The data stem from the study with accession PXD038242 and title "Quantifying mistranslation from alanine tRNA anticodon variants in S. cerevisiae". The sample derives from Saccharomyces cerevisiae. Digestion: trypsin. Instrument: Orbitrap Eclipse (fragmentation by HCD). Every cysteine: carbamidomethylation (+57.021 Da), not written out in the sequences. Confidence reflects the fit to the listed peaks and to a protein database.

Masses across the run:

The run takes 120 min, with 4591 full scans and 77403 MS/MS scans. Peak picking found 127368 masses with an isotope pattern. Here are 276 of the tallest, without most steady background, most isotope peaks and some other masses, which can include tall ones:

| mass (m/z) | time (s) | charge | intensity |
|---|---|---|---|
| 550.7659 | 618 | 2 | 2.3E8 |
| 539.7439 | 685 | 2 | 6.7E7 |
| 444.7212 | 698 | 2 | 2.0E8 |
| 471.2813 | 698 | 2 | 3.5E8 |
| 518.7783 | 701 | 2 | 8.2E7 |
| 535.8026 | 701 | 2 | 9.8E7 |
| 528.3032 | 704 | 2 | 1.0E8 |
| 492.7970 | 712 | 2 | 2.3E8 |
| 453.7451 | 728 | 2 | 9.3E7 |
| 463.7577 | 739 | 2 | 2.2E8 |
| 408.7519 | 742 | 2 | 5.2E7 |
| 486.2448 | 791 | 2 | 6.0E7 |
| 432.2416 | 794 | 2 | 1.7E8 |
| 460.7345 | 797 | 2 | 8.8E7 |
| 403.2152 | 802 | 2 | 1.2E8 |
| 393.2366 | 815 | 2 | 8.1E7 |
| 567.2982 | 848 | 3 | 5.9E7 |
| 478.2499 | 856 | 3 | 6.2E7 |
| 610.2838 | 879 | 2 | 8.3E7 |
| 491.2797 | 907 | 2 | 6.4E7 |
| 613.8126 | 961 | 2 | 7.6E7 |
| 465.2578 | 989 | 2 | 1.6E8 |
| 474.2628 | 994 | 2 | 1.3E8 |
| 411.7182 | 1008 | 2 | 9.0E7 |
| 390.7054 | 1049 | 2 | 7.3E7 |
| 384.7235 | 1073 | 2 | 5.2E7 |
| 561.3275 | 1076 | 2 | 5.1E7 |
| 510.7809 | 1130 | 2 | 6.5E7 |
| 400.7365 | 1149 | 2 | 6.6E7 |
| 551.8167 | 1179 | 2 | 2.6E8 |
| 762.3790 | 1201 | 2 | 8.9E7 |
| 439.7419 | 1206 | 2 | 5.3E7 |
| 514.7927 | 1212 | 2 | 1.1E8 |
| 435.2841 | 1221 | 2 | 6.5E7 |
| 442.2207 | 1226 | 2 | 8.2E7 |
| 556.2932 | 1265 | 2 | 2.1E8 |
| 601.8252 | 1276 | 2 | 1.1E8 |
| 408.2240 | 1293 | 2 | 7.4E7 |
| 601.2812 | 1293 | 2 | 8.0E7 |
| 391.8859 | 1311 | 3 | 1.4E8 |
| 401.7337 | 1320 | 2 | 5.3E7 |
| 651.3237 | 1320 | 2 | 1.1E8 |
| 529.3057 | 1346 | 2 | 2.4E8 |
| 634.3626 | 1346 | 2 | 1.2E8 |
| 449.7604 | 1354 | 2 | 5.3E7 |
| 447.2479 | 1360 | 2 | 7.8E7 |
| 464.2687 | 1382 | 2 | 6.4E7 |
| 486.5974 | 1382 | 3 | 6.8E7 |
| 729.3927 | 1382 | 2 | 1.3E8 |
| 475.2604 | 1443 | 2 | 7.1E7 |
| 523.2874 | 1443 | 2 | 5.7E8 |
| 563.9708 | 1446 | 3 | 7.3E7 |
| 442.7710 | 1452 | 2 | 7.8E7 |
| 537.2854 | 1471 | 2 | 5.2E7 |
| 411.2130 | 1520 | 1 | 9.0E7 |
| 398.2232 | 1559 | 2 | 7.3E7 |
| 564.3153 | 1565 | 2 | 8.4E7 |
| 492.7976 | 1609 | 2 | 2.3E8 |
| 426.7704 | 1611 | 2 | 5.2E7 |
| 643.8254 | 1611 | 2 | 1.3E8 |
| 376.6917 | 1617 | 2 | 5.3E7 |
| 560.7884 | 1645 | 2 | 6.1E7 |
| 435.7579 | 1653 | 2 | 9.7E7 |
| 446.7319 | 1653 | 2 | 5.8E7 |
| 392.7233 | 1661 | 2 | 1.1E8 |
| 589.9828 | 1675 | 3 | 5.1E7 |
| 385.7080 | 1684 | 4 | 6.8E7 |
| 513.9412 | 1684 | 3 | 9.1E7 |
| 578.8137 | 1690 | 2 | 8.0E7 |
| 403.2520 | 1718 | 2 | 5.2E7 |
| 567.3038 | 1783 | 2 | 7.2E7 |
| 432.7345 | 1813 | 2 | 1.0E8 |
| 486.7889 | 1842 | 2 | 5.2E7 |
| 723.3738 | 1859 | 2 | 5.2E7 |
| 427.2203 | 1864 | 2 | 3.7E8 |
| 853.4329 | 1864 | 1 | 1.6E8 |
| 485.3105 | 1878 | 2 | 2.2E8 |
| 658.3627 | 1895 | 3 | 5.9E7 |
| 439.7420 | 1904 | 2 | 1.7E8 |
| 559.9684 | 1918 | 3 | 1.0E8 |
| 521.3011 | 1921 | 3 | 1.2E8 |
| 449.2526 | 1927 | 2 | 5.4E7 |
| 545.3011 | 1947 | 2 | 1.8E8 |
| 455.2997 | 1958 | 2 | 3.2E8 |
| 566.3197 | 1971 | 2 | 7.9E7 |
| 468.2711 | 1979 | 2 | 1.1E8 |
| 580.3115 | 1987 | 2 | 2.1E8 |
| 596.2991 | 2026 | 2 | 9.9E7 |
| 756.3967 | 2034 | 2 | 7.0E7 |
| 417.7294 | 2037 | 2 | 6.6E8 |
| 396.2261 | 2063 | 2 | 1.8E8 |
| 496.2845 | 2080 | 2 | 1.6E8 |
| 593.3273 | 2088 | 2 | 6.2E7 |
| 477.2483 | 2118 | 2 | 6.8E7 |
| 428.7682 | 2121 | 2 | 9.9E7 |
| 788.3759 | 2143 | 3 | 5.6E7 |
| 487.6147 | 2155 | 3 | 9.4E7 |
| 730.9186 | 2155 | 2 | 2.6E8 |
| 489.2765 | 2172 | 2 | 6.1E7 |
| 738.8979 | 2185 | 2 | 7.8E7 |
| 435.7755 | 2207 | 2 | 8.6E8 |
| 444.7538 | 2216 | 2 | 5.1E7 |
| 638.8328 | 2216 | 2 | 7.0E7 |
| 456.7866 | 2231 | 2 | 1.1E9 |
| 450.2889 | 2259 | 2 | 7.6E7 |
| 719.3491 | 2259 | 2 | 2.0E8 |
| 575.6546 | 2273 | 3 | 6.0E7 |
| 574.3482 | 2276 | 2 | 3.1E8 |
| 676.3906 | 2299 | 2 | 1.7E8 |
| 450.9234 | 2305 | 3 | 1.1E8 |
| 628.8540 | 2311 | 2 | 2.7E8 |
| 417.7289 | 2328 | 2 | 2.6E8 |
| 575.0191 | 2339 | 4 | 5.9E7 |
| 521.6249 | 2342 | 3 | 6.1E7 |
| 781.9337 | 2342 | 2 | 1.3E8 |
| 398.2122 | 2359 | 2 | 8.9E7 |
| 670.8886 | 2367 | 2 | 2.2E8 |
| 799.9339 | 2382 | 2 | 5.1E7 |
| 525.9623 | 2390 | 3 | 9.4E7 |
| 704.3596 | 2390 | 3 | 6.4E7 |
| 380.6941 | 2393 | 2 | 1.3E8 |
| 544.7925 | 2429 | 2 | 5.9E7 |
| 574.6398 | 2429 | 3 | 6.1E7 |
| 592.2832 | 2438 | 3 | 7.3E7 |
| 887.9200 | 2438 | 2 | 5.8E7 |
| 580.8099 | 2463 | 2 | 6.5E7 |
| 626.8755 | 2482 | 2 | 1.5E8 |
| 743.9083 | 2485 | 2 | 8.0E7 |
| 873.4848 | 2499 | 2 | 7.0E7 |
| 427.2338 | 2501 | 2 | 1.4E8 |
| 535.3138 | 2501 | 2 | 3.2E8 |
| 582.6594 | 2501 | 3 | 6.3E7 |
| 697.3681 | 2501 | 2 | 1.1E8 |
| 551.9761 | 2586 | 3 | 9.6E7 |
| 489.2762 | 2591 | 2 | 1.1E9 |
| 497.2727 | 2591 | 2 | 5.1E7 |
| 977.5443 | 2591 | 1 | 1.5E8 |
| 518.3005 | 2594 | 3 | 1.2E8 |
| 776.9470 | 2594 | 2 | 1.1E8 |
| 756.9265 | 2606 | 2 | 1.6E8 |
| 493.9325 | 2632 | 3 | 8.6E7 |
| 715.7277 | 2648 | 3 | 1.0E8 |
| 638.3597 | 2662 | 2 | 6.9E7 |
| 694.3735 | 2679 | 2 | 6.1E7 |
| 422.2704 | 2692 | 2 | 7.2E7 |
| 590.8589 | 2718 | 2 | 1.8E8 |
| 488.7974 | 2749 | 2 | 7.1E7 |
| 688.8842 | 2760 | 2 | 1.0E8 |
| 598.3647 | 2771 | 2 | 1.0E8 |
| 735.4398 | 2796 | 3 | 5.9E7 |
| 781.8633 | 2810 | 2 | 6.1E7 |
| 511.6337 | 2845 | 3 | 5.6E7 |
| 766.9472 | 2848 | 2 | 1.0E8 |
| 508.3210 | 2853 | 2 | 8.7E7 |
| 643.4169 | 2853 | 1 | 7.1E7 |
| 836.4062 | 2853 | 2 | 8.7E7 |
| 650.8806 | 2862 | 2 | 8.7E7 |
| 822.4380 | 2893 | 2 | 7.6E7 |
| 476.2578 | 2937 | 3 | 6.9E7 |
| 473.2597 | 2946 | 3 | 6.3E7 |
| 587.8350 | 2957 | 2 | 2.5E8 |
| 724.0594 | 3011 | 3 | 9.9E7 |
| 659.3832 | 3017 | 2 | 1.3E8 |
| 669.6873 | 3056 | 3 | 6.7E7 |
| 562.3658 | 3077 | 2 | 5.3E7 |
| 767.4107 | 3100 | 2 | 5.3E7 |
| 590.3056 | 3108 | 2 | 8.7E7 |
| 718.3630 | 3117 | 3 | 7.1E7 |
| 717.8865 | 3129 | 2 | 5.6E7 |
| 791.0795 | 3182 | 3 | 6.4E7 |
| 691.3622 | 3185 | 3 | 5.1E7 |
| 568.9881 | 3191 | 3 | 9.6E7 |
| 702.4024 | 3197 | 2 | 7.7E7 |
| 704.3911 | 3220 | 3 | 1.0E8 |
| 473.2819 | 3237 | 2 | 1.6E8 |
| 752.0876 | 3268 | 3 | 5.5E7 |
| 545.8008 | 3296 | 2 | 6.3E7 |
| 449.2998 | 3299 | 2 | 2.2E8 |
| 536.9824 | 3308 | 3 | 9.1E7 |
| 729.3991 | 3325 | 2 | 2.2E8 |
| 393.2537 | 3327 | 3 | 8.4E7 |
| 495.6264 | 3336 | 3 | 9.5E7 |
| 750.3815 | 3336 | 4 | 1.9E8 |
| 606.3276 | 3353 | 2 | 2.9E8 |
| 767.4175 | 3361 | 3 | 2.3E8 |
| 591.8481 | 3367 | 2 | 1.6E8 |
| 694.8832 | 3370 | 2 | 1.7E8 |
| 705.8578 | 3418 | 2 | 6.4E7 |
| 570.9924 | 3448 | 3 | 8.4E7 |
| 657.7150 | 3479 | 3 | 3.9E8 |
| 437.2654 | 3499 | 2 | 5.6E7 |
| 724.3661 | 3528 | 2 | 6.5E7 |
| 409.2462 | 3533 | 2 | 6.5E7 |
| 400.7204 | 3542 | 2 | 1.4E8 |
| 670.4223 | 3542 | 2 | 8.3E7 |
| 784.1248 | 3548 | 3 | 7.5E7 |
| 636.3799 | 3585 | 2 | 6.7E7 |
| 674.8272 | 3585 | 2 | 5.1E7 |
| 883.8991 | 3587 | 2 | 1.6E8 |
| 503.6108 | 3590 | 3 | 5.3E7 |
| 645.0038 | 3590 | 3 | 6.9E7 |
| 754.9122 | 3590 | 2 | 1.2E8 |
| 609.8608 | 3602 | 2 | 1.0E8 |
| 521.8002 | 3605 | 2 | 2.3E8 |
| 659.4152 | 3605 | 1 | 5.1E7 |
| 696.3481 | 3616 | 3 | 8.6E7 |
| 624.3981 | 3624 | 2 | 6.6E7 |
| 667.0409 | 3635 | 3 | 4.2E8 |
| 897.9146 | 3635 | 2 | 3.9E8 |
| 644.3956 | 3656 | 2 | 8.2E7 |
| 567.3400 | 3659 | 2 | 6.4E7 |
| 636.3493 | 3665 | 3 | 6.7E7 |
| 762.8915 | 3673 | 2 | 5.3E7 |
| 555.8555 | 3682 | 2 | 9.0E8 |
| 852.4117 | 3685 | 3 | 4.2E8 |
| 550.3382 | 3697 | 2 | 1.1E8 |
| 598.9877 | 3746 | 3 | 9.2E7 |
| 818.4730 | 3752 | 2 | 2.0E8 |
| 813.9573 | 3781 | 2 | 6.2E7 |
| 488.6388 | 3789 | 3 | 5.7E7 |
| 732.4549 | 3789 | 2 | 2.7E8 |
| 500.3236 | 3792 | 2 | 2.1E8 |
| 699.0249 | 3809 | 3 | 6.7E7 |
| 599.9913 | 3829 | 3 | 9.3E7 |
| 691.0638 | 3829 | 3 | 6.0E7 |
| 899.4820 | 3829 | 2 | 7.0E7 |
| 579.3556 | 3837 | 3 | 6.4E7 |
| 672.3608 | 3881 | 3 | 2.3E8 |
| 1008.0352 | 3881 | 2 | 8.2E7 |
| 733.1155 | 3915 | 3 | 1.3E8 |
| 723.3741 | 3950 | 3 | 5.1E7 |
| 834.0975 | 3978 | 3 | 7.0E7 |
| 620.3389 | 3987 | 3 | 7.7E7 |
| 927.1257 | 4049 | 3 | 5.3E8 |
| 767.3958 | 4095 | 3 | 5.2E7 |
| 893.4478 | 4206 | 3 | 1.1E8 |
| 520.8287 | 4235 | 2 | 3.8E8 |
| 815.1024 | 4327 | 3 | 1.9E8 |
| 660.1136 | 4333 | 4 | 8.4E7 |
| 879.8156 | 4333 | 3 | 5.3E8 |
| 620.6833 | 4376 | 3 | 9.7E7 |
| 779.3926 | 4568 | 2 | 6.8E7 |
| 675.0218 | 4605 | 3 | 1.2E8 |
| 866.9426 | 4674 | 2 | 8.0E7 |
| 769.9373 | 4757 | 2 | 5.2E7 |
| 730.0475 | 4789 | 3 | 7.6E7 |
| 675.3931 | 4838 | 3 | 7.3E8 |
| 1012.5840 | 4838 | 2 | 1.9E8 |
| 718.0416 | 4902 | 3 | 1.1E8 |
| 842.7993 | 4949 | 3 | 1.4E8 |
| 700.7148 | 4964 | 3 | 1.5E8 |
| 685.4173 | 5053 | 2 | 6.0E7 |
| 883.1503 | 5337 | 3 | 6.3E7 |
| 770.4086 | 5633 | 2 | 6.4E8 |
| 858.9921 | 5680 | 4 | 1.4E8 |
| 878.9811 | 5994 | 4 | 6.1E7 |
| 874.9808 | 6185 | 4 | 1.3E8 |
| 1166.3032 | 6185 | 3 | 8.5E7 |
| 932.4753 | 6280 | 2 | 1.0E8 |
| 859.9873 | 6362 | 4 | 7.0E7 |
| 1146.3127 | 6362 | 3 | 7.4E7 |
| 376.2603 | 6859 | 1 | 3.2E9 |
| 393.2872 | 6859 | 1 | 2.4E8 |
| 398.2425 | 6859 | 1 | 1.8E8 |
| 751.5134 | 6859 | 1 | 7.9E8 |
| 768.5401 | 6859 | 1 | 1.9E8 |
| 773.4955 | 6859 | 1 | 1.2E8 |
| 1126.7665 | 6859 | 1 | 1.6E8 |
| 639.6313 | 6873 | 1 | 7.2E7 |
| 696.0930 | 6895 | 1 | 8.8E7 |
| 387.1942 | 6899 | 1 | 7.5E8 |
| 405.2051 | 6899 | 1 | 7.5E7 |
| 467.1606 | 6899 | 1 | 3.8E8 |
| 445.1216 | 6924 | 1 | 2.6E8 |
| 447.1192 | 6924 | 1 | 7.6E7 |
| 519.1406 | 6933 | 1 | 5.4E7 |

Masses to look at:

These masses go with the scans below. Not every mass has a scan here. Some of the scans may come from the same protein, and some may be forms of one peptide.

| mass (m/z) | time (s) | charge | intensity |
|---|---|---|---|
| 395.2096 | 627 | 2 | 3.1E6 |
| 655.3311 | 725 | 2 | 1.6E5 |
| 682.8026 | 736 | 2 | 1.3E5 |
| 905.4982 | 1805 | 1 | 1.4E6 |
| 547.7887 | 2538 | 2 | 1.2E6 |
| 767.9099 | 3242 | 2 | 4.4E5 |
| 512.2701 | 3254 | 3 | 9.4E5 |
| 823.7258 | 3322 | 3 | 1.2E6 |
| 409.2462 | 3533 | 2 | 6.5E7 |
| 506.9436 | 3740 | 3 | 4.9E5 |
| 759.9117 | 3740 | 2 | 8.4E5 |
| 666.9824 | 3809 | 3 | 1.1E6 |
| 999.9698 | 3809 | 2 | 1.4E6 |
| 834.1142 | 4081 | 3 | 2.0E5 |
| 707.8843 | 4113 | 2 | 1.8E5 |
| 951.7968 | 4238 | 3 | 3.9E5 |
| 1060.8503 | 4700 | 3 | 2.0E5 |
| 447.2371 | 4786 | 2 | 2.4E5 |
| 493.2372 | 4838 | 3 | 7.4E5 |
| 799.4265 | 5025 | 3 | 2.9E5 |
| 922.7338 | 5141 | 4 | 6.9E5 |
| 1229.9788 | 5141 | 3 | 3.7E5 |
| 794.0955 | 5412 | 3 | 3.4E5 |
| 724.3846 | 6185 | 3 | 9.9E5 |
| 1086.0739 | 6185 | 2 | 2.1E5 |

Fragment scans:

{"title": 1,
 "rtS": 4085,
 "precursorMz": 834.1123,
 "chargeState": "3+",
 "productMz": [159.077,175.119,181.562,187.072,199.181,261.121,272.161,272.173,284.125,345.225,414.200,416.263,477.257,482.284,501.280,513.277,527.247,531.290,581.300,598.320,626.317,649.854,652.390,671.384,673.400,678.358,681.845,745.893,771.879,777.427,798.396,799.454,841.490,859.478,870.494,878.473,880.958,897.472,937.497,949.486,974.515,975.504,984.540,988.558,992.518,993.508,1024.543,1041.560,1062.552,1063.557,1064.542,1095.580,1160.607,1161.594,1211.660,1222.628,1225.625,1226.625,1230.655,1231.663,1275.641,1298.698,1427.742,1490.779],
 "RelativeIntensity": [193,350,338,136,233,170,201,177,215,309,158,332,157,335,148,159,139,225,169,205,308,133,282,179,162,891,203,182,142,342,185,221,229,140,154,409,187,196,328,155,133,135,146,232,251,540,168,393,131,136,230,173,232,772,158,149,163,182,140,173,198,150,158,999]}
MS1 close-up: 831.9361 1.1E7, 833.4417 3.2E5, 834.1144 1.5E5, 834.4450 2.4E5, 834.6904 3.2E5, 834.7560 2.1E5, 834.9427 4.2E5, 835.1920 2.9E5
Assignment: TK[Acetyl]PSVENVIPYNQFK[Acetyl]K[Acetyl]TQPR
Confidence in the match: 0.90
Source protein: Protein LOT5 (LOT5, P34234)
Assignments: 1490.779 is y11 | 175.119 is y1 | 626.317 is PSVENV internal | 988.558 is y7 | 841.490 is y6 | 272.161 is b2 | 897.472 is b8 | 798.396 is b7 | 745.893 is y11^2 | 671.384 is y5 | 272.173 is y2 | 1231.663 is y9 M+1 | 501.280 is y4 | 1230.655 is y9 | 527.247 is PSVEN internal

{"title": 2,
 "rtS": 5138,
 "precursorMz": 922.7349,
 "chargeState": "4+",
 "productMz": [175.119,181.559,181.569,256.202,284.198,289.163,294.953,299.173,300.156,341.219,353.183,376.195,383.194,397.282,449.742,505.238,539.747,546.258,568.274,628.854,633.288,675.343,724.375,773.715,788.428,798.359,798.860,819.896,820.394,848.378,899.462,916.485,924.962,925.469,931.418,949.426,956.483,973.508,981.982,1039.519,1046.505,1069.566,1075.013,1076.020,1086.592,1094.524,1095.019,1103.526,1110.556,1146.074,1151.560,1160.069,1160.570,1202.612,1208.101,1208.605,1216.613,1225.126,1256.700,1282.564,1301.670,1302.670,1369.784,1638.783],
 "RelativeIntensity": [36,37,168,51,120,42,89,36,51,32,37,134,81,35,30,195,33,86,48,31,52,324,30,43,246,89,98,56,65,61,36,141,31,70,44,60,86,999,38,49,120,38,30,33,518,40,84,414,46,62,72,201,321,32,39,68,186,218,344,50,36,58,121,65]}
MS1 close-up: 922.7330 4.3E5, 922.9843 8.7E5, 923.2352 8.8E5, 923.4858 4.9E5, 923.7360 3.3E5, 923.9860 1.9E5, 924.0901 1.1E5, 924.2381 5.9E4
Assignment: no peptide assigned

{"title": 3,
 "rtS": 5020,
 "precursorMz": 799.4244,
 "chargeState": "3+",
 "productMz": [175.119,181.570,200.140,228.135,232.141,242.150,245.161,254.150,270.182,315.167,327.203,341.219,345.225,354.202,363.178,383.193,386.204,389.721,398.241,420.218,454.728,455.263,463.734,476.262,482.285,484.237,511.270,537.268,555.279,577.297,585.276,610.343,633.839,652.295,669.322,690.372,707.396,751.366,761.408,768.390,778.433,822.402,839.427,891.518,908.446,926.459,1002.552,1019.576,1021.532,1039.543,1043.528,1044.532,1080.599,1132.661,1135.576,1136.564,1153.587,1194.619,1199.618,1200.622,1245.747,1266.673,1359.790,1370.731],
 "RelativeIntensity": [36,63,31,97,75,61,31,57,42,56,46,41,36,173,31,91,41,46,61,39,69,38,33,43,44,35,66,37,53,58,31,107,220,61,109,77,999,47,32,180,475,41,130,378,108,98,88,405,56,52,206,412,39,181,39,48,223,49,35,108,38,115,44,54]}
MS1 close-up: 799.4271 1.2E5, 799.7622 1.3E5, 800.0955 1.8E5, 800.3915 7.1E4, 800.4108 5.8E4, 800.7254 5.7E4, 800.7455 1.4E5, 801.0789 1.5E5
Assignment: HSSRVTRSIELSNISTTNHTR
Confidence in the match: 0.30
Alternatives: GVLFWDK[Acetyl]K[Acetyl]SGNPLLM[Oxidation]LQGHR 0.15; another sequence or form 0.55
Another sequence also explains some of the peaks.
Assignments (best match): 1153.587 is b10 | 633.839 is b11^2 | 1266.673 is b11 | 926.459 is b17-H2O^2 | 577.297 is b10^2 | 1136.564 is b10-NH3 | 1135.576 is b10-H2O | 175.119 is y1

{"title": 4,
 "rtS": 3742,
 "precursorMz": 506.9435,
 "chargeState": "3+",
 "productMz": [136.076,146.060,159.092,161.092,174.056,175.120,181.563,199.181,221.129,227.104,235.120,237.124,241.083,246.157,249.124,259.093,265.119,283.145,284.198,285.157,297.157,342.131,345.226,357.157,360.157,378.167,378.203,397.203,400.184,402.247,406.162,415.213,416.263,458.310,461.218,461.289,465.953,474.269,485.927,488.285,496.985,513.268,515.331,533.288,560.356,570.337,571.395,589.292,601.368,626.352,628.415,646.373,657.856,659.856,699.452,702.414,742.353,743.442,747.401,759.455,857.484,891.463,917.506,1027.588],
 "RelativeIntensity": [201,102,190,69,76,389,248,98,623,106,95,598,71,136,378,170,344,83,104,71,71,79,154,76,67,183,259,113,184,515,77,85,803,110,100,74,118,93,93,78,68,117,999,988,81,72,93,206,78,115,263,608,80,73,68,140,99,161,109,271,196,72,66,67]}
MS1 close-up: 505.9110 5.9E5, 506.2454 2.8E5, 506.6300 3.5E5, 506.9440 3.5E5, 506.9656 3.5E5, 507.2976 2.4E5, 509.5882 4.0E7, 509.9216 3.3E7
Assignment: TSWAGSK[Acetyl]LIMGK[Acetyl]R
Confidence in the match: 0.90
Source protein: Ribosome assembly factor MRT4 (MRT4, P33201)
Assignments: 533.288 is y4 | 646.373 is y5 | 402.247 is y3 | 175.120 is y1 | 759.455 is y6 | 159.092 is immonium W | 345.226 is y2 | 742.353 is b7-H2O | 357.157 is b3-H2O | 161.092 is a2

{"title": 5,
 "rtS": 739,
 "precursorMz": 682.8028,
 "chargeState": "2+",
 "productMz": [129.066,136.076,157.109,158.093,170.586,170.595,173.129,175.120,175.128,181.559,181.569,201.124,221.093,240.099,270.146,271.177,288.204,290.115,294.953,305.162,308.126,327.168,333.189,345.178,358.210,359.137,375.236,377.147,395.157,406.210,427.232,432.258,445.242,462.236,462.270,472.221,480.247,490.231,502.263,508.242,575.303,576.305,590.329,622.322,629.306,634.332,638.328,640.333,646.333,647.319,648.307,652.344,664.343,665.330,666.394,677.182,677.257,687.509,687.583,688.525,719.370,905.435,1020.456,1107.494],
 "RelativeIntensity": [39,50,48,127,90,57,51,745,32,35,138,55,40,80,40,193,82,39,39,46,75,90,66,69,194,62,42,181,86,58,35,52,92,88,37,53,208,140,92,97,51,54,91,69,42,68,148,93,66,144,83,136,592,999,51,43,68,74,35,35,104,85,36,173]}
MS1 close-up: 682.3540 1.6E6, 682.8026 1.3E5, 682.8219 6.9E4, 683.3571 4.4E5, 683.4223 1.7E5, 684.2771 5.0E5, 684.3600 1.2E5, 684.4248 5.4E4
Assignment: EQSDGEESAVASR
Confidence in the match: 0.99
Source protein: ATP-dependent DNA helicase PIF1 (PIF1, P07271)
Assignments: 175.120 is y1 | 1107.494 is y11 | 158.093 is y1-NH3 | 719.370 is y7 | 590.329 is y6 | 905.435 is y9 | 240.099 is b2-H2O | 333.189 is y3 | 432.258 is y4 | 157.109 is y1-H2O | 1020.456 is y10

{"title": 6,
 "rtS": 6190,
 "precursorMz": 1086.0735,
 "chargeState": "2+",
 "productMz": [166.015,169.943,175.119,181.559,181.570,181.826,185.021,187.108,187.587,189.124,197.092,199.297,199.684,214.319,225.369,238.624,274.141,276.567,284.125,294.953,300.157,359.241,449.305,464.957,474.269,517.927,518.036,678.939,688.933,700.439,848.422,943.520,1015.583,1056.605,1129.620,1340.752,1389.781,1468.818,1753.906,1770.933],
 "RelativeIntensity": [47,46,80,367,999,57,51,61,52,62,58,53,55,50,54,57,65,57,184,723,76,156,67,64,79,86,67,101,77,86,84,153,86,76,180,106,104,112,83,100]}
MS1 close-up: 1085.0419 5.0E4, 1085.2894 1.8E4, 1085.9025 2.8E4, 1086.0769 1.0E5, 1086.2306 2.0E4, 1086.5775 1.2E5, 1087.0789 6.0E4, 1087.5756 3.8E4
Assignment: [Acetyl]-TASVSNTQNK[Acetyl]LNELLDAIR
Confidence in the match: 0.99
Source protein: General transcriptional corepressor TUP1 (TUP1, P16649)
Assignments: 284.125 is b3-H2O | 359.241 is y3 | 943.520 is y8 | 1468.818 is y12 | 1340.752 is y11 | 1770.933 is y15 | 700.439 is y6 | 1753.906 is y15-NH3 | 175.119 is y1 | 474.269 is y4 | 300.157 is LDA internal | 1056.605 is y9 | 274.141 is a3 | 187.108 is a2 | 197.092 is b2-H2O

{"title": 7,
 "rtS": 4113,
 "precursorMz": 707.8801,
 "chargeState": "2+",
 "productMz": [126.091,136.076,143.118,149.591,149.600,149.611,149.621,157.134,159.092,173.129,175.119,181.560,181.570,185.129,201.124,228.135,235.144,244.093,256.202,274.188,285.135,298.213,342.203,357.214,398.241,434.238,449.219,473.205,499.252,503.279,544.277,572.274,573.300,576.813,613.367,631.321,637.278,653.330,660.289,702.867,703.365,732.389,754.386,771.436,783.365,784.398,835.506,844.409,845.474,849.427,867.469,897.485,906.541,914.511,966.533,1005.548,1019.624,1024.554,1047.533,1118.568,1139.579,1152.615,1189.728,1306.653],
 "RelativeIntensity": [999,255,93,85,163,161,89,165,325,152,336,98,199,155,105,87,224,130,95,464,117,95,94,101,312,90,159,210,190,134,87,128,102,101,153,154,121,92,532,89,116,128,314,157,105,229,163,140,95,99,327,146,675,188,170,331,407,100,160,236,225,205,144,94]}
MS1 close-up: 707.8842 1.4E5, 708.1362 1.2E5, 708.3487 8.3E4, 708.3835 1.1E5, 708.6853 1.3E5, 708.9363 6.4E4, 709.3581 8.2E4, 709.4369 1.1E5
Assignment: YVWVLHLDDVR
Confidence in the match: 0.99
Source protein: Ribosome assembly factor MRT4 (MRT4, P33201)
Assignments: 274.188 is y2 | 175.119 is y1 | 867.469 is y7 | 159.092 is immonium W | 754.386 is y6 | 136.076 is immonium Y | 235.144 is a2 | 1152.615 is y9 | 966.533 is y8 | 449.219 is b3 | 576.813 is y9^2 | 434.238 is y7^2

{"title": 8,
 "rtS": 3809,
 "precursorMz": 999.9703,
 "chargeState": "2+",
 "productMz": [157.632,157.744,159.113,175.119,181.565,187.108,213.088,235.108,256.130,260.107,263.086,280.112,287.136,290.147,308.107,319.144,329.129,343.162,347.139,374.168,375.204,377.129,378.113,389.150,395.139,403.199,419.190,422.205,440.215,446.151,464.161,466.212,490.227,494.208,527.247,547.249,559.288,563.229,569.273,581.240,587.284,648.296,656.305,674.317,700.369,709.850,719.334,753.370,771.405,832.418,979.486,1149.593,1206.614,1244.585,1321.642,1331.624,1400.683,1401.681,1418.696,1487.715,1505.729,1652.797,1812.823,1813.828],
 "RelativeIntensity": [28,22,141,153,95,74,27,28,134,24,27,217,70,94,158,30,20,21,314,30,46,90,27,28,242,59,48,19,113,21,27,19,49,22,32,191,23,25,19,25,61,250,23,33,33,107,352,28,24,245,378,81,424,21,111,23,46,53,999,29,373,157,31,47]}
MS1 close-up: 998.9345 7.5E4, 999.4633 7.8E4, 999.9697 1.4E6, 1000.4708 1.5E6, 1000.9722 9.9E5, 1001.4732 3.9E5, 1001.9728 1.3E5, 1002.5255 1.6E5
Assignment: SVCFSPDGK[Acetyl]FLATGAEDR
Confidence in the match: 0.99
Source protein: General transcriptional corepressor TUP1 (TUP1, P16649)
Assignments: 1418.696 is y13 | 1206.614 is y11 | 979.486 is y9 | 1505.729 is y14 | 719.334 is y7 | 347.139 is b3 | 648.296 is y6 | 832.418 is y8 | 395.139 is CFS internal | 280.112 is CF-CO internal | 547.249 is y5 | 308.107 is CF internal | 1652.797 is y15 | 175.119 is y1 | 159.113 is a2 | 440.215 is PDGK[Acetyl] internal | 1321.642 is y12 | 709.850 is y13^2 | 290.147 is y2 | 377.129 is CFS-H2O internal | 1149.593 is y10 | 187.108 is b2 | 587.284 is PDGK[Acetyl]F internal | 1401.681 is y13-NH3 | 490.227 is y4 | 419.190 is y3 | 1813.828 is y16 M+1 | 1400.683 is y13-H2O | 375.204 is GK[Acetyl]F internal | 700.369 is PDGK[Acetyl]FL internal | 1812.823 is y16 | 319.144 is a3 | 1487.715 is y14-H2O | 753.370 is y14^2 | 235.108 is FS internal | 213.088 is PD internal | 581.240 is b5 | 563.229 is b5-H2O | 260.107 is VC internal | 494.208 is b4 | 343.162 is DGK[Acetyl] internal | 329.129 is b3-H2O | 466.212 is a4

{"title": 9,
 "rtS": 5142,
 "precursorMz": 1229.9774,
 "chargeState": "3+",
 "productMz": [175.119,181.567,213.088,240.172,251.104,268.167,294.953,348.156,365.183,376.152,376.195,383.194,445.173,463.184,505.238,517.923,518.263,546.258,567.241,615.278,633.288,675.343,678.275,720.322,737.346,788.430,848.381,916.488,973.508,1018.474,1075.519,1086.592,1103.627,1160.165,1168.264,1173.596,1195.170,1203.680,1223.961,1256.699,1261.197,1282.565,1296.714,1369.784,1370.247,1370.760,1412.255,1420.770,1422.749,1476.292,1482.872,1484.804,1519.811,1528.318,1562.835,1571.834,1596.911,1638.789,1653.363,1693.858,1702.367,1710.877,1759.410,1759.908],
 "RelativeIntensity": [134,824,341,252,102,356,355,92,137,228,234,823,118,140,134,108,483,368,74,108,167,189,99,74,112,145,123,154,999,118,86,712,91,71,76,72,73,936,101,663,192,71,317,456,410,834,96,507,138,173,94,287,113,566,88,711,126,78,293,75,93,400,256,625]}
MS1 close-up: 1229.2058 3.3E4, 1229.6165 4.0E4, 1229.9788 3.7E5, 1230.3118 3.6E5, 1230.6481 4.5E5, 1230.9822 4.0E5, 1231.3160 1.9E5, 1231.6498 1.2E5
Assignment: K[Acetyl]PDYSSQTFADSLRPINENIIK[Acetyl]LGQLK[Acetyl]ESNR
Confidence in the match: 0.90
Source protein: Adenylyl cyclase-associated protein (SRV2, P17555)
Assignments: 973.508 is y8 | 1203.680 is y20^2 | 1370.760 is y23^2 M+1 | 383.194 is b3 | 1086.592 is y9 | 1571.834 is y27^2 | 1256.699 is y10 | 1759.908 is y30^2 M+1 | 1528.318 is y26^2 | 1420.770 is y24^2 | 518.263 is a4 | 1369.784 is y11 | 1370.247 is y23^2 | 1710.877 is y29^2 | 546.258 is b4 | 268.167 is b2 | 213.088 is PD internal | 1296.714 is y22^2 | 1653.363 is y28^2 | 1484.804 is y25^2 | 1759.410 is y30^2 | 240.172 is a2 | 376.195 is y3 | 376.152 is PDY internal | 1261.197 is y21^2 | 675.343 is y5 | 1476.292 is y25-NH3^2 | 633.288 is b5 | 916.488 is y7 | 788.430 is y6 | 463.184 is PDYS internal | 365.183 is b3-H2O | 505.238 is y4 | 175.119 is y1 | 1596.911 is y13 | 848.381 is b7 | 1519.811 is y26-NH3^2 | 615.278 is b5-H2O | 251.104 is YS internal | 1223.961 is p-H2O^3 | 678.275 is PDYSSQ internal | 1412.255 is y24-NH3^2 | 1482.872 is y12 | 1702.367 is y29-NH3^2 | 1103.627 is y18^2 | 1562.835 is y27-H2O^2 | 1638.789 is b14 | 720.322 is b6 | 1195.170 is y20-NH3^2 | 1160.165 is y19^2 | 1282.565 is b11

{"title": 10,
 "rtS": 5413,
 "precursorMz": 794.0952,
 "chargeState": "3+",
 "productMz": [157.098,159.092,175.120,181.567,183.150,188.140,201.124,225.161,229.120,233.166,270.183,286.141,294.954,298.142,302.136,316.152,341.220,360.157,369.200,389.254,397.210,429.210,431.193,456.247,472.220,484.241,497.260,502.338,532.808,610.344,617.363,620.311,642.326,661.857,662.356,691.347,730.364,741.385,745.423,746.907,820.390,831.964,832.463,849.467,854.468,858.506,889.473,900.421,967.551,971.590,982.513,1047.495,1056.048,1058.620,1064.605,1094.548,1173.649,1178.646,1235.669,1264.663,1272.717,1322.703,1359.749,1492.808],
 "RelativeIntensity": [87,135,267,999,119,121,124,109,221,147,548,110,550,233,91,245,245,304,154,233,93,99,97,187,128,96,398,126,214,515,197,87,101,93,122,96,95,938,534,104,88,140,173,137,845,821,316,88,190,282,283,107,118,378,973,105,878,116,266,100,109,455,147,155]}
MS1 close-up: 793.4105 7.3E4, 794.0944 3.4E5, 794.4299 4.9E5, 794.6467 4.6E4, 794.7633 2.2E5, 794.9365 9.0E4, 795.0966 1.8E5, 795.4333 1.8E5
Assignment: GVLFWDK[Acetyl]K[Acetyl]SGNPLLMLQGHR
Confidence in the match: 0.90
Source protein: General transcriptional corepressor TUP1 (TUP1, P16649)
Assignments: 1064.605 is y9 | 741.385 is y6 | 854.468 is y7 | 270.183 is b3 | 610.344 is y5 | 1322.703 is y12 | 497.260 is y4 | 889.473 is y15^2 | 982.513 is y16^2 | 175.120 is y1 | 1235.669 is y11 | 341.220 is K[Acetyl]K[Acetyl] internal | 532.808 is y9^2 | 967.551 is y8 | 456.247 is DK[Acetyl]K[Acetyl] internal | 832.463 is y14^2 M+1 | 1492.808 is y13 | 369.200 is y3 | 831.964 is y14^2 | 159.092 is immonium W | 472.220 is WDK[Acetyl] internal | 662.356 is y12^2 M+1 | 1056.048 is y17^2 | 1178.646 is y10 | 286.141 is DK[Acetyl] internal | 746.907 is y13^2 | 642.326 is WDK[Acetyl]K[Acetyl] internal | 429.210 is K[Acetyl]SGN internal | 661.857 is y12^2 | 157.098 is b2

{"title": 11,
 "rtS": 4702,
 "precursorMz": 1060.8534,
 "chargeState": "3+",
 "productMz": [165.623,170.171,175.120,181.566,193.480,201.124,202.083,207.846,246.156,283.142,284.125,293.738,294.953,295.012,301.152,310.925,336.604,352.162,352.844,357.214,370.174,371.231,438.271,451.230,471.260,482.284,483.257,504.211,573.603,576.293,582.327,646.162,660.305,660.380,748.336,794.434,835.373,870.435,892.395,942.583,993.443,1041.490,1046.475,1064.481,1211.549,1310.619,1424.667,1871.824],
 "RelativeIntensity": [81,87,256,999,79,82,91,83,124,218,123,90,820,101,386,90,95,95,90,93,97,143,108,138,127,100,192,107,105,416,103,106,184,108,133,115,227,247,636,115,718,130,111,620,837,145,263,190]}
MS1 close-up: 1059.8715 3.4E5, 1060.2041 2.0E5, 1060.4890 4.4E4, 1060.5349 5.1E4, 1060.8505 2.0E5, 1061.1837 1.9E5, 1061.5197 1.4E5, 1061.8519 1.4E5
Assignment: NSVISVAVANGSPLGPEYN[Deamidated]VFATGSGDCK[Acetyl]AR
Confidence in the match: 0.45
Alternatives: NSVISVAVAN[Deamidated]GSPLGPEYNVFATGSGDCK[Acetyl]AR 0.40
Source protein: General transcriptional corepressor TUP1 (TUP1, P16649)
Assignments (best match): 1211.549 is y11 | 993.443 is y9 | 892.395 is y8 | 1064.481 is y10 | 576.293 is y4 | 301.152 is b3 | 175.120 is y1 | 835.373 is y7 | 283.142 is b3-H2O | 483.257 is b5-H2O | 1871.824 is y17 | 1310.619 is y12 | 371.231 is ISVA internal | 748.336 is y6 | 1041.490 is y19^2 | 246.156 is y2 | 284.125 is b3-NH3 | 1046.475 is y10-H2O | 582.327 is b6-H2O | 357.214 is SVAV internal | 202.083 is b2 | 201.124 is IS internal

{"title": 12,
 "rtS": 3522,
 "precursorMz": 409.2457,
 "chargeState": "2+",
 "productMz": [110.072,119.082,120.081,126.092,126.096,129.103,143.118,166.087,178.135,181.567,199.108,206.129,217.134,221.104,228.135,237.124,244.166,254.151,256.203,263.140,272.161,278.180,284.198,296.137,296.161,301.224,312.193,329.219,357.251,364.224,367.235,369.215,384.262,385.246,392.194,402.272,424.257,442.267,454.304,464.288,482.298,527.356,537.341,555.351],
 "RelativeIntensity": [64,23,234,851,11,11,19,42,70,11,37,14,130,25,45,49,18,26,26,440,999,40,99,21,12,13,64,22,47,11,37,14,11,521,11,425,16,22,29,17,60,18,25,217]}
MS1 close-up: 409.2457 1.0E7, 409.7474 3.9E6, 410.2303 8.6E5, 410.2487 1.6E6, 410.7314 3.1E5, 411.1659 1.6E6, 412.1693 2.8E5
Assignment: no confident match

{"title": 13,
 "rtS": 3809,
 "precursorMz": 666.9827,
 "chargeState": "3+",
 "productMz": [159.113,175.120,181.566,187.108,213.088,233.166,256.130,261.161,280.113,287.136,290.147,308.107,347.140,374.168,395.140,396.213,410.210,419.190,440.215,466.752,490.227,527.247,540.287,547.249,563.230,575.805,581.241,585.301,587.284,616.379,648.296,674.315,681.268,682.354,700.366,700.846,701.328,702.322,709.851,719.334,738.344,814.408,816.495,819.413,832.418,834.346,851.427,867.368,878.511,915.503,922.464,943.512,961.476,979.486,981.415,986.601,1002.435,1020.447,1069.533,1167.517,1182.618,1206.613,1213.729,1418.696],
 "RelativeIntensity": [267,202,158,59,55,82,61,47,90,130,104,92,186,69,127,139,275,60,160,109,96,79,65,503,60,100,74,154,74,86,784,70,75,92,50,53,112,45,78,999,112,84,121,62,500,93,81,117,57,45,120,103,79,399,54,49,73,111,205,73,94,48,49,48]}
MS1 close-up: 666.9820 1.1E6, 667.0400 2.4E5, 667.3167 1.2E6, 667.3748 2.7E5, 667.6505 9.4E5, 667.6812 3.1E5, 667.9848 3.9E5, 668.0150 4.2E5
The same neutral mass as scan 8, in a different charge state and at about the same time. Shared peaks include that scan's y5, y6, y7, y8, y9, y11, y13 and y13^2.
Assignment: SVCFSPDGK[Acetyl]FLATGAEDR
Confidence in the match: 0.99
Source protein: General transcriptional corepressor TUP1 (TUP1, P16649)
Assignments: 719.334 is y7 | 648.296 is y6 | 547.249 is y5 | 832.418 is y8 | 979.486 is y9 | 159.113 is a2 | 175.120 is y1 | 347.140 is b3 | 440.215 is PDGK[Acetyl] internal | 395.140 is CFS internal | 701.328 is y7-H2O | 1020.447 is b9 | 290.147 is y2 | 490.227 is y4 | 308.107 is CF internal | 280.113 is CF-CO internal | 814.408 is y8-H2O | 233.166 is FL-CO internal | 961.476 is y9-H2O | 709.851 is y13^2 | 587.284 is PDGK[Acetyl]F internal | 581.241 is b5 | 1167.517 is b10 | 1002.435 is b9-H2O | 419.190 is y3 | 563.230 is b5-H2O | 187.108 is b2 | 213.088 is PD internal | 700.846 is y13-H2O^2 | 700.366 is PDGK[Acetyl]FL internal | 1206.613 is y11 | 1418.696 is y13 | 261.161 is FL internal
Apparently also in the isolation window: RGELEPHLFAIAEEAYR, charge 3, m/z 667.68; its peaks: 585.301 is b5 | 682.354 is b6 | 738.344 is y6 | 819.413 is b7 | 851.427 is y7 | 922.464 is y8 | 1069.533 is y9 | 1182.618 is y10

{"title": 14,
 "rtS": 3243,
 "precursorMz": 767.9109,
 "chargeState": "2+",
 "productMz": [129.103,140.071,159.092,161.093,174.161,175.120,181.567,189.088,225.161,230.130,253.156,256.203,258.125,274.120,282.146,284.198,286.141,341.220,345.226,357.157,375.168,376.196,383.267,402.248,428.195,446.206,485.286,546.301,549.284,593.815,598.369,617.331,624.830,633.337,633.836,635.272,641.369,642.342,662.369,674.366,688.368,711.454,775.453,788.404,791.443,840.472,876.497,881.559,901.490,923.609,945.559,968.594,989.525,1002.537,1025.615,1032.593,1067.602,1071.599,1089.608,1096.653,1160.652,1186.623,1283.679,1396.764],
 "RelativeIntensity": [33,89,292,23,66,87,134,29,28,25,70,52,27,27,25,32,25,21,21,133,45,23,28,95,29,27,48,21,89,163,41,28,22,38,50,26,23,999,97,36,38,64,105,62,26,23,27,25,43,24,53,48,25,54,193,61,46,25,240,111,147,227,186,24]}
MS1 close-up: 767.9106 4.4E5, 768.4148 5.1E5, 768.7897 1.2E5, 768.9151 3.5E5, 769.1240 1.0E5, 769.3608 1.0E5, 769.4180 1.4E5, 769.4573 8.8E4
Compared with scan 4, this peptide measures about 16.00 Da heavier. The peaks in common include scan 4's y1, y2 and y3. Moved by the same mass: that scan's y4 to 549.284, y5 to 662.369, y6 to 775.453.
Assignment: TSWAGSK[Acetyl]LIM[Oxidation]GK[Acetyl]R
Confidence in the match: 0.90
Source protein: Ribosome assembly factor MRT4 (MRT4, P33201)
Assignments: 159.092 is immonium W | 1089.608 is y9 | 1025.615 is y9-CH4SO | 1160.652 is y10 | 357.157 is b3-H2O | 1096.653 is y10-CH4SO | 775.453 is y6 | 662.369 is y5 | 402.248 is y3 | 549.284 is y4 | 175.120 is y1 | 711.454 is y6-CH4SO | 1032.593 is y8 | 945.559 is y7 | 968.594 is y8-CH4SO | 485.286 is y4-CH4SO | 375.168 is b3 | 598.369 is y5-CH4SO | 189.088 is b2 | 428.195 is b4-H2O | 446.206 is b4 | 1071.599 is y9-H2O | 881.559 is y7-CH4SO | 161.093 is a2 | 345.226 is y2

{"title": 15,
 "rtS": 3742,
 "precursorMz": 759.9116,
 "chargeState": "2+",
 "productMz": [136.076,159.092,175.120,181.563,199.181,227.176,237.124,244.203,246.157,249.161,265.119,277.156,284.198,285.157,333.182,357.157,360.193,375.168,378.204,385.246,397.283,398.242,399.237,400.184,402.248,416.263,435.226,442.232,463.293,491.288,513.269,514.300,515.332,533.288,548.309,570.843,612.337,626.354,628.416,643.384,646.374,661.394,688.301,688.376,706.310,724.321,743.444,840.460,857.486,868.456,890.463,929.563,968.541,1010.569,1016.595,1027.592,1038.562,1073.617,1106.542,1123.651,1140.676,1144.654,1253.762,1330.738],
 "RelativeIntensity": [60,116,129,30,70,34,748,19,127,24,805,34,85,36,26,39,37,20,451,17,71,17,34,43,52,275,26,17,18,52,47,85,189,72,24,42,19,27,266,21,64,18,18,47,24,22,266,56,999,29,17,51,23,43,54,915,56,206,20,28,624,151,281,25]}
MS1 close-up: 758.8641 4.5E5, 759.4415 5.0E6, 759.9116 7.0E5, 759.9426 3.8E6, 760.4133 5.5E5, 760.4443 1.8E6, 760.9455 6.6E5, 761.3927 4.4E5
Assignment: TSWAGSK[Acetyl]LIMGK[Acetyl]R
Confidence in the match: 0.40
Alternatives: another sequence or form 0.60
Source protein: Ribosome assembly factor MRT4 (MRT4, P33201), if the peptide is right
Assignments: 1073.617 is y9 | 1144.654 is y10 | 175.120 is y1 | 159.092 is immonium W | 533.288 is y4 | 646.374 is y5 | 1016.595 is y8 | 402.248 is y3 | 929.563 is y7 | 357.157 is b3-H2O | 1330.738 is y11 | 375.168 is b3

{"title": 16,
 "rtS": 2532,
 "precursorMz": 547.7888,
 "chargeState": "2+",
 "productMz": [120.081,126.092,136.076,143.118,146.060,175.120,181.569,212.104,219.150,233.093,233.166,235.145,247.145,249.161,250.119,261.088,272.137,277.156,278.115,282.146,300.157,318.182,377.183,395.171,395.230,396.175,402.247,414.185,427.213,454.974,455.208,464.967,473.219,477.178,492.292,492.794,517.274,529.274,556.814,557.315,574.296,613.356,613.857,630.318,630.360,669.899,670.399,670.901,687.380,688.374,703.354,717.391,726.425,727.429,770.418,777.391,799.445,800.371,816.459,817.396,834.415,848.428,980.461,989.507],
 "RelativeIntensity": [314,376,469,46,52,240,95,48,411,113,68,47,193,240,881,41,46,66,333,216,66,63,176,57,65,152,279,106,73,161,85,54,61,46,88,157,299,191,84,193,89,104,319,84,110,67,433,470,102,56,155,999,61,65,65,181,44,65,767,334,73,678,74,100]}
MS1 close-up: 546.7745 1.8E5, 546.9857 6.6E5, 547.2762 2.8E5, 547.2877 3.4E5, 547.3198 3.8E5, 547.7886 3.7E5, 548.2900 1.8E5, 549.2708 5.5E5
Assignment: NYVSIDINR selected as M+1
Confidence in the match: 0.90
Source protein: Cysteine--tRNA ligase (YNL247W, P53852)
Assignments: 717.391 is y6 | 250.119 is a2 | 816.459 is y7 | 136.076 is immonium Y | 278.115 is b2 | 517.274 is y4 | 402.247 is y3 | 175.120 is y1 | 377.183 is b3 | 630.360 is y5 | 272.137 is y2-NH3 | 261.088 is b2-NH3

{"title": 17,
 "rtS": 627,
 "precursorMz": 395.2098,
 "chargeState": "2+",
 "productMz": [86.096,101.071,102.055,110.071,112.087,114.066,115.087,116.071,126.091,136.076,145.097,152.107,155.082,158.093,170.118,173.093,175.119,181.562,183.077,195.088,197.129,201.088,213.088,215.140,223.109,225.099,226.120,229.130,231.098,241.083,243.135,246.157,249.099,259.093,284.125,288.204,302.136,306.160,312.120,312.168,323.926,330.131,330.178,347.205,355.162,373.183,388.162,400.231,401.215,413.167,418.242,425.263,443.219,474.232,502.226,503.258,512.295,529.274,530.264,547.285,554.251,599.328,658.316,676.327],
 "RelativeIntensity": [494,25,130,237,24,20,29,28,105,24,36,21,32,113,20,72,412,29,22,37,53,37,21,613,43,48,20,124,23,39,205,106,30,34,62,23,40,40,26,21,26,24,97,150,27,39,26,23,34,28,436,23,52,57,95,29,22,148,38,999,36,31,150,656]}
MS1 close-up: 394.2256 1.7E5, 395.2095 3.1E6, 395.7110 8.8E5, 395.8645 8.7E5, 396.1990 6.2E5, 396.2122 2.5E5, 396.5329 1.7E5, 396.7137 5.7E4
Assignment: LEEATAR
Confidence in the match: 0.99
Source protein: Adenylyl cyclase-associated protein (SRV2, P17555)
Assignments: 547.285 is y5 | 676.327 is y6 | 215.140 is a2 | 86.096 is immonium L/I | 418.242 is y4 | 175.119 is y1 | 243.135 is b2 | 347.205 is y3 | 658.316 is y6-H2O | 529.274 is y5-H2O | 102.055 is immonium E | 229.130 is y2-NH3 | 158.093 is y1-NH3 | 246.157 is y2 | 330.178 is y3-NH3 | 173.093 is AT internal | 284.125 is EAT-H2O internal | 443.219 is b4 | 302.136 is EAT internal | 241.083 is EE-H2O internal | 530.264 is y5-NH3 | 201.088 is EA internal | 145.097 is AT-CO internal | 259.093 is EE internal | 401.215 is y4-NH3 | 155.082 is AT-H2O internal | 312.120 is EEA-H2O internal | 330.131 is EEA internal | 112.087 is immonium R-NH3 | 400.231 is y4-H2O | 231.098 is EE-CO internal | 183.077 is EA-H2O internal
Apparently also in the isolation window: HSYAQSSHIR, charge 3, m/z 395.86; its peaks: 225.099 is b2 | 288.204 is y2 | 388.162 is b3 | 425.263 is y3 | 512.295 is y4 | 599.328 is y5

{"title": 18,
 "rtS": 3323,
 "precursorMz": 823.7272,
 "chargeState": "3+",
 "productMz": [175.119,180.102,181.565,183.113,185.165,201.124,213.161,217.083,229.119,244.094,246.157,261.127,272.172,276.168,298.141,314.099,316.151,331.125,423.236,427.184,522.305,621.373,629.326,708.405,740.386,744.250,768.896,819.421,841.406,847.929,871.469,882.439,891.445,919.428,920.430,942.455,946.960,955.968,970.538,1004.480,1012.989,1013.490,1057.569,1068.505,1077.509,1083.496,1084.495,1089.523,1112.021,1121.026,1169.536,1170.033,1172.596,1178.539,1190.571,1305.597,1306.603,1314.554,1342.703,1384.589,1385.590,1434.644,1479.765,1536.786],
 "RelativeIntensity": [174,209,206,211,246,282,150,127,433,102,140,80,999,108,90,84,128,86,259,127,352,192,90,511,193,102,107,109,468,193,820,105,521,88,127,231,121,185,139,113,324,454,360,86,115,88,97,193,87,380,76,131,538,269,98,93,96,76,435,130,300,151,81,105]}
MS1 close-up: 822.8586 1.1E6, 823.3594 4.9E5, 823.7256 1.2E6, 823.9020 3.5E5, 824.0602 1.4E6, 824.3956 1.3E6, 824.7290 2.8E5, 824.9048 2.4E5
Assignment: LDSENESGTGHK[Acetyl]DSVYSVVFTR
Confidence in the match: 0.99
Source protein: General transcriptional corepressor TUP1 (TUP1, P16649)
Assignments: 871.469 is y7 | 1172.596 is y10 | 891.445 is y16^2 | 708.405 is y6 | 1013.490 is y18^2 M+1 | 1342.703 is y11 | 229.119 is b2 | 1121.026 is y20^2 | 1057.569 is y9 | 522.305 is y4 | 1012.989 is y18^2 | 201.124 is a2 | 1178.539 is y21^2 | 423.236 is y3 | 847.929 is y15^2 | 740.386 is y12^2 | 621.373 is y5 | 955.968 is y17^2 | 175.119 is y1 | 970.538 is y8 | 1170.033 is y21-NH3^2 | 316.151 is b3 | 217.083 is SE internal | 427.184 is b4-H2O | 946.960 is y17-H2O^2 | 1077.509 is y19^2 | 1004.480 is y18-NH3^2 | 819.421 is y14^2 | 276.168 is y2 | 768.896 is y13^2 | 882.439 is y16-H2O^2 | 1536.786 is y13 | 244.094 is EN internal | 298.141 is b3-H2O | 1112.021 is y20-H2O^2 | 1068.505 is y19-H2O^2 | 331.125 is SEN internal | 1479.765 is y12 | 1169.536 is y21-H2O^2
Apparently also in the isolation window: IVEDTFTPDLEDPR, charge 2, m/z 823.90; its peaks: 213.161 is b2 | 272.172 is y2 | 629.326 is y5 | 841.406 is y7 | 942.455 is y8 | 1089.523 is y9 | 1190.571 is y10 | 1305.597 is y11 | 1434.644 is y12

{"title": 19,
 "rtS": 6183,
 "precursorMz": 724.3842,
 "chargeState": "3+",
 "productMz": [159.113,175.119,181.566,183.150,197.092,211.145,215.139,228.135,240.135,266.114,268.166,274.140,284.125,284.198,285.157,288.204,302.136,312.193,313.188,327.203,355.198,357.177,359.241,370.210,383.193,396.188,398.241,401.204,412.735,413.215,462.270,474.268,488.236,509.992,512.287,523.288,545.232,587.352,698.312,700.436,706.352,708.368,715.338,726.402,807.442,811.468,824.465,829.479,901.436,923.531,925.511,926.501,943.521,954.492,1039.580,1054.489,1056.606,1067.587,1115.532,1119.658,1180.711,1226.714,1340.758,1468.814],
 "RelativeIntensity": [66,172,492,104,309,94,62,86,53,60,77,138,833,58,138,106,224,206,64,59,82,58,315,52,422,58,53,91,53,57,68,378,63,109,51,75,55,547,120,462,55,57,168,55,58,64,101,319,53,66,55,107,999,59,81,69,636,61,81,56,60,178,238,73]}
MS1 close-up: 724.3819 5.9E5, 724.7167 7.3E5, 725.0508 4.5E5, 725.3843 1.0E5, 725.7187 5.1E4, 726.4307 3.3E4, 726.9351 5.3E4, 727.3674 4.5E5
The same neutral mass as scan 6, in a different charge state and at about the same time. Shared peaks include scan 6's y1, y3, y4, y6, y8, y9, y11 and y12.
Assignment: [Acetyl]-TASVSNTQNK[Acetyl]LNELLDAIR
Confidence in the match: 0.99
Source protein: General transcriptional corepressor TUP1 (TUP1, P16649)
Assignments: 943.521 is y8 | 284.125 is b3-H2O | 1056.606 is y9 | 587.352 is y5 | 700.436 is y6 | 383.193 is b4-H2O | 474.268 is y4 | 829.479 is y7 | 359.241 is y3 | 197.092 is b2-H2O | 1340.758 is y11 | 302.136 is b3 | 1226.714 is y10 | 175.119 is y1 | 285.157 is NK[Acetyl] internal | 274.140 is a3 | 926.501 is y8-NH3 | 288.204 is y2 | 401.204 is b4 | 228.135 is LN internal | 1039.580 is y9-NH3 | 1115.532 is b10 | 1468.814 is y12 | 811.468 is y7-H2O | 488.236 is b5 | 284.198 is K[Acetyl]L internal | 357.177 is LNE internal | 413.215 is QNK[Acetyl] internal | 925.511 is y8-H2O | 726.402 is y12-NH3^2 | 398.241 is NK[Acetyl]L internal | 512.287 is NK[Acetyl]LN internal

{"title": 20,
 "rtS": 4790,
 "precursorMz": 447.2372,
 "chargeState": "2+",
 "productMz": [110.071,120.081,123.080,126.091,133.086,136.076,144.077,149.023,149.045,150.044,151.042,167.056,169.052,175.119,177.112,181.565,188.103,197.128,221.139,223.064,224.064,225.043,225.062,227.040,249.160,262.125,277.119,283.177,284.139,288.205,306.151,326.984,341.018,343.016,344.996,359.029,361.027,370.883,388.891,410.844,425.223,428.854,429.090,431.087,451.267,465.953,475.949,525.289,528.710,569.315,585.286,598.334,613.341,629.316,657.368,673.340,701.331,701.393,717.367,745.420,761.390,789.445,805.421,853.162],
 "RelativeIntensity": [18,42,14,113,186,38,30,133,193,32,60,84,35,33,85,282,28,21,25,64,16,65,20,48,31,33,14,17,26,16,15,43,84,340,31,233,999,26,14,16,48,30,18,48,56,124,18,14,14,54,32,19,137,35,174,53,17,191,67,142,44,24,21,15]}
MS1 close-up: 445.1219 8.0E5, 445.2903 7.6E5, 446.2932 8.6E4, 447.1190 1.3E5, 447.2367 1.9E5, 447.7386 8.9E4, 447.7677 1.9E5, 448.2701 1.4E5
Assignment: not identified

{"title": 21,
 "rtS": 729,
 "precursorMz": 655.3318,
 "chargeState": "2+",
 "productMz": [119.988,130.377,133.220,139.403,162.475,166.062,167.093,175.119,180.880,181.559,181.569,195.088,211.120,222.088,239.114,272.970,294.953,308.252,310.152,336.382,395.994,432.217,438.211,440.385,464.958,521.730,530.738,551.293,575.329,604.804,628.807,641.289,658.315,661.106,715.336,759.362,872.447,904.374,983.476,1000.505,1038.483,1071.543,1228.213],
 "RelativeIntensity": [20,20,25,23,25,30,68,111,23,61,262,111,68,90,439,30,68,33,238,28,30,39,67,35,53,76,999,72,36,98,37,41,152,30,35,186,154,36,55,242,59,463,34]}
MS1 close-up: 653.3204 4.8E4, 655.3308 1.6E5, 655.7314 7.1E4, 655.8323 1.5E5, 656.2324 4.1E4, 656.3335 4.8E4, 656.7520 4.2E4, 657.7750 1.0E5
Assignment: THAQITPEQER
Confidence in the match: 0.99
Source protein: Ribosome biogenesis protein SSF2 (SSF2, Q12153)
Assignments: 1071.543 is y9 | 239.114 is b2 | 1000.505 is y8 | 310.152 is b3 | 759.362 is y6 | 872.447 is y7 | 658.315 is y5 | 175.119 is y1 | 604.804 is y10^2 | 551.293 is b5 | 211.120 is a2 | 438.211 is b4 | 983.476 is y8-NH3 | 641.289 is y5-NH3 | 432.217 is y3

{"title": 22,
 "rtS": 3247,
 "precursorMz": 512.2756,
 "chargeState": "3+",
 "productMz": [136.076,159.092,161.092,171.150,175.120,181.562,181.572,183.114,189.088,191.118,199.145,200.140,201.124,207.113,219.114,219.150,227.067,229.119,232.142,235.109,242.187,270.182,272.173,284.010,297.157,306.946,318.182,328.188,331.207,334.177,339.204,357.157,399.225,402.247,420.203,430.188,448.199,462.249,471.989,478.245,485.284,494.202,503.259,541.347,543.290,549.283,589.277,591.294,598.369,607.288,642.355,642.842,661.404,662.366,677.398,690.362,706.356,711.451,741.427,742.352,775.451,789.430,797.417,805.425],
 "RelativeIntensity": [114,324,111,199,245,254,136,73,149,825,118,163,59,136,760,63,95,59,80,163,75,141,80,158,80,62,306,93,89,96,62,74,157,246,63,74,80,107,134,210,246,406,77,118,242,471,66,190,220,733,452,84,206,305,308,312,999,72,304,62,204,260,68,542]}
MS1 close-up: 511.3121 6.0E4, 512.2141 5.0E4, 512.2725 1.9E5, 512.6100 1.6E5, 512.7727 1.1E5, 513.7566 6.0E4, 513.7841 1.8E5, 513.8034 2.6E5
Same neutral mass as scan 14, at another charge and at about the same time. Recurring here: that scan's b2, y1, y3, y4, y5 and y6.
Assignment: TSWAGSK[Acetyl]LIM[Oxidation]GK[Acetyl]R
Confidence in the match: 0.90
Source protein: Ribosome assembly factor MRT4 (MRT4, P33201)
Assignments: 549.283 is y4 | 159.092 is immonium W | 662.366 is y5 | 402.247 is y3 | 485.284 is y4-CH4SO | 175.120 is y1 | 598.369 is y5-CH4SO | 775.451 is y6 | 189.088 is b2 | 161.092 is a2 | 357.157 is b3-H2O | 711.451 is y6-CH4SO | 742.352 is b7-H2O

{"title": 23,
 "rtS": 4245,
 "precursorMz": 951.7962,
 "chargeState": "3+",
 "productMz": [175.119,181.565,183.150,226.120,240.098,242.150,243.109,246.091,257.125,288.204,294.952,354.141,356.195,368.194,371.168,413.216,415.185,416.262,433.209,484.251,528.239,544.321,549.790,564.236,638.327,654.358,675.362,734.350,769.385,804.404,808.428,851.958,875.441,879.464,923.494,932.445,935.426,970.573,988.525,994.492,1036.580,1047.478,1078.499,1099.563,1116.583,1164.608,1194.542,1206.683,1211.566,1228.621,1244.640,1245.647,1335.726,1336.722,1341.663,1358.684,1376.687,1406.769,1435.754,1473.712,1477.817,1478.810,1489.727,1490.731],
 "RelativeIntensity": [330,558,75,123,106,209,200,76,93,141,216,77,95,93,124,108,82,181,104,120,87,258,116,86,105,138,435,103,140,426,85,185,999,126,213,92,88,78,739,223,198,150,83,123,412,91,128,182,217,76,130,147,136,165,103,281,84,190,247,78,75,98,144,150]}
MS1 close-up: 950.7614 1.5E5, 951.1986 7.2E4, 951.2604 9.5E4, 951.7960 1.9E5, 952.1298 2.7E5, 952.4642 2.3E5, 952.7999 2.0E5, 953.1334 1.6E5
Assignment: LQNQK[Acetyl]DYDFK[Acetyl]MNQQLAEMQQIR
Confidence in the match: 0.90
Source protein: General transcriptional corepressor TUP1 (TUP1, P16649)
Assignments: 875.441 is y7 | 988.525 is y8 | 675.362 is y5 | 804.404 is y6 | 1116.583 is y9 | 175.119 is y1 | 1358.684 is y11 | 544.321 is y4 | 242.150 is b2 | 243.109 is QN internal | 416.262 is y3 | 1490.731 is y12 M+1 | 1047.478 is b8 | 1245.647 is y10 M+1 | 1489.727 is y12 | 288.204 is y2 | 769.385 is b6 | 654.358 is b5 | 1244.640 is y10 | 1194.542 is b9 | 371.168 is QNQ internal | 1099.563 is y9-NH3 | 484.251 is b4 | 549.790 is y9-H2O^2 | 413.216 is NQK[Acetyl] internal | 433.209 is DFK[Acetyl] internal | 1341.663 is y11-NH3 | 356.195 is b3 | 257.125 is QQ internal | 932.445 is b7 | 528.239 is NQK[Acetyl]D internal | 246.091 is MN internal

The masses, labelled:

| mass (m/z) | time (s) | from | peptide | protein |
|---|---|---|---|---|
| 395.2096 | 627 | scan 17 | LEEATAR | SRV2 |
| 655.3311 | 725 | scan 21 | THAQITPEQER | SSF2 |
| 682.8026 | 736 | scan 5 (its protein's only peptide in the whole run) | EQSDGEESAVASR | PIF1 (rests on one peptide) |
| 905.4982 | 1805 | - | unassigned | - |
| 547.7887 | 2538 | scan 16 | NYVSIDINR selected as M+1 | YNL247W |
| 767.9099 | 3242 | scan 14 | TSWAGSK[Acetyl]LIM[Oxidation]GK[Acetyl]R | MRT4 |
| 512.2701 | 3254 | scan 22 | TSWAGSK[Acetyl]LIM[Oxidation]GK[Acetyl]R | MRT4 |
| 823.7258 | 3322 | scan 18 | LDSENESGTGHK[Acetyl]DSVYSVVFTR | TUP1 |
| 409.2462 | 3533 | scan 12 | unassigned | - |
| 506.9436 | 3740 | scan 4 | TSWAGSK[Acetyl]LIMGK[Acetyl]R | MRT4 |
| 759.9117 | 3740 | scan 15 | TSWAGSK[Acetyl]LIMGK[Acetyl]R (only a guess) | MRT4, if the peptide is right |
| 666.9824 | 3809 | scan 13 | SVCFSPDGK[Acetyl]FLATGAEDR | TUP1 |
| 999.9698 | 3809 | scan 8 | SVCFSPDGK[Acetyl]FLATGAEDR | TUP1 |
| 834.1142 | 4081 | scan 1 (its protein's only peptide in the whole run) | TK[Acetyl]PSVENVIPYNQFK[Acetyl]K[Acetyl]TQPR | LOT5 (rests on one peptide) |
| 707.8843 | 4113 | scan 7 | YVWVLHLDDVR | MRT4 |
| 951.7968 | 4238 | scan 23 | LQNQK[Acetyl]DYDFK[Acetyl]MNQQLAEMQQIR | TUP1 |
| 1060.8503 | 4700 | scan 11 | NSVISVAVANGSPLGPEYN[Deamidated]VFATGSGDCK[Acetyl]AR (uncertain) | TUP1 |
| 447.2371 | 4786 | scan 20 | unassigned | - |
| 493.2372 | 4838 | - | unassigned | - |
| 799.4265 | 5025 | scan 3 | HSSRVTRSIELSNISTTNHTR (only a guess) | - |
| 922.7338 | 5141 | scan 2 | unassigned | - |
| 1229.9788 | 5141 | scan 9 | K[Acetyl]PDYSSQTFADSLRPINENIIK[Acetyl]LGQLK[Acetyl]ESNR | SRV2 |
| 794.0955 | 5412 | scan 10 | GVLFWDK[Acetyl]K[Acetyl]SGNPLLMLQGHR | TUP1 |
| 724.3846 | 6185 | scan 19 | [Acetyl]-TASVSNTQNK[Acetyl]LNELLDAIR | TUP1 |
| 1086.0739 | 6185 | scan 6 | [Acetyl]-TASVSNTQNK[Acetyl]LNELLDAIR | TUP1 |

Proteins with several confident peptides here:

- Scans 4, 7, 14 and 22: 2 peptides of Ribosome assembly factor MRT4 (MRT4, P33201). These scans cover residues 39-49 and 58-70 of its 236 residues. Scan 15 may belong here too.
- Scans 6, 8, 10, 11, 13, 18, 19 and 23: 6 peptides of General transcriptional corepressor TUP1 (TUP1, P16649). These scans cover residues 2-20, 35-56, 448-465, 565-586 and 653-703 of its 713 residues.
- Scans 9 and 17: 2 peptides of Adenylyl cyclase-associated protein (SRV2, P17555). These scans cover residues 20-26 and 129-159 of its 526 residues.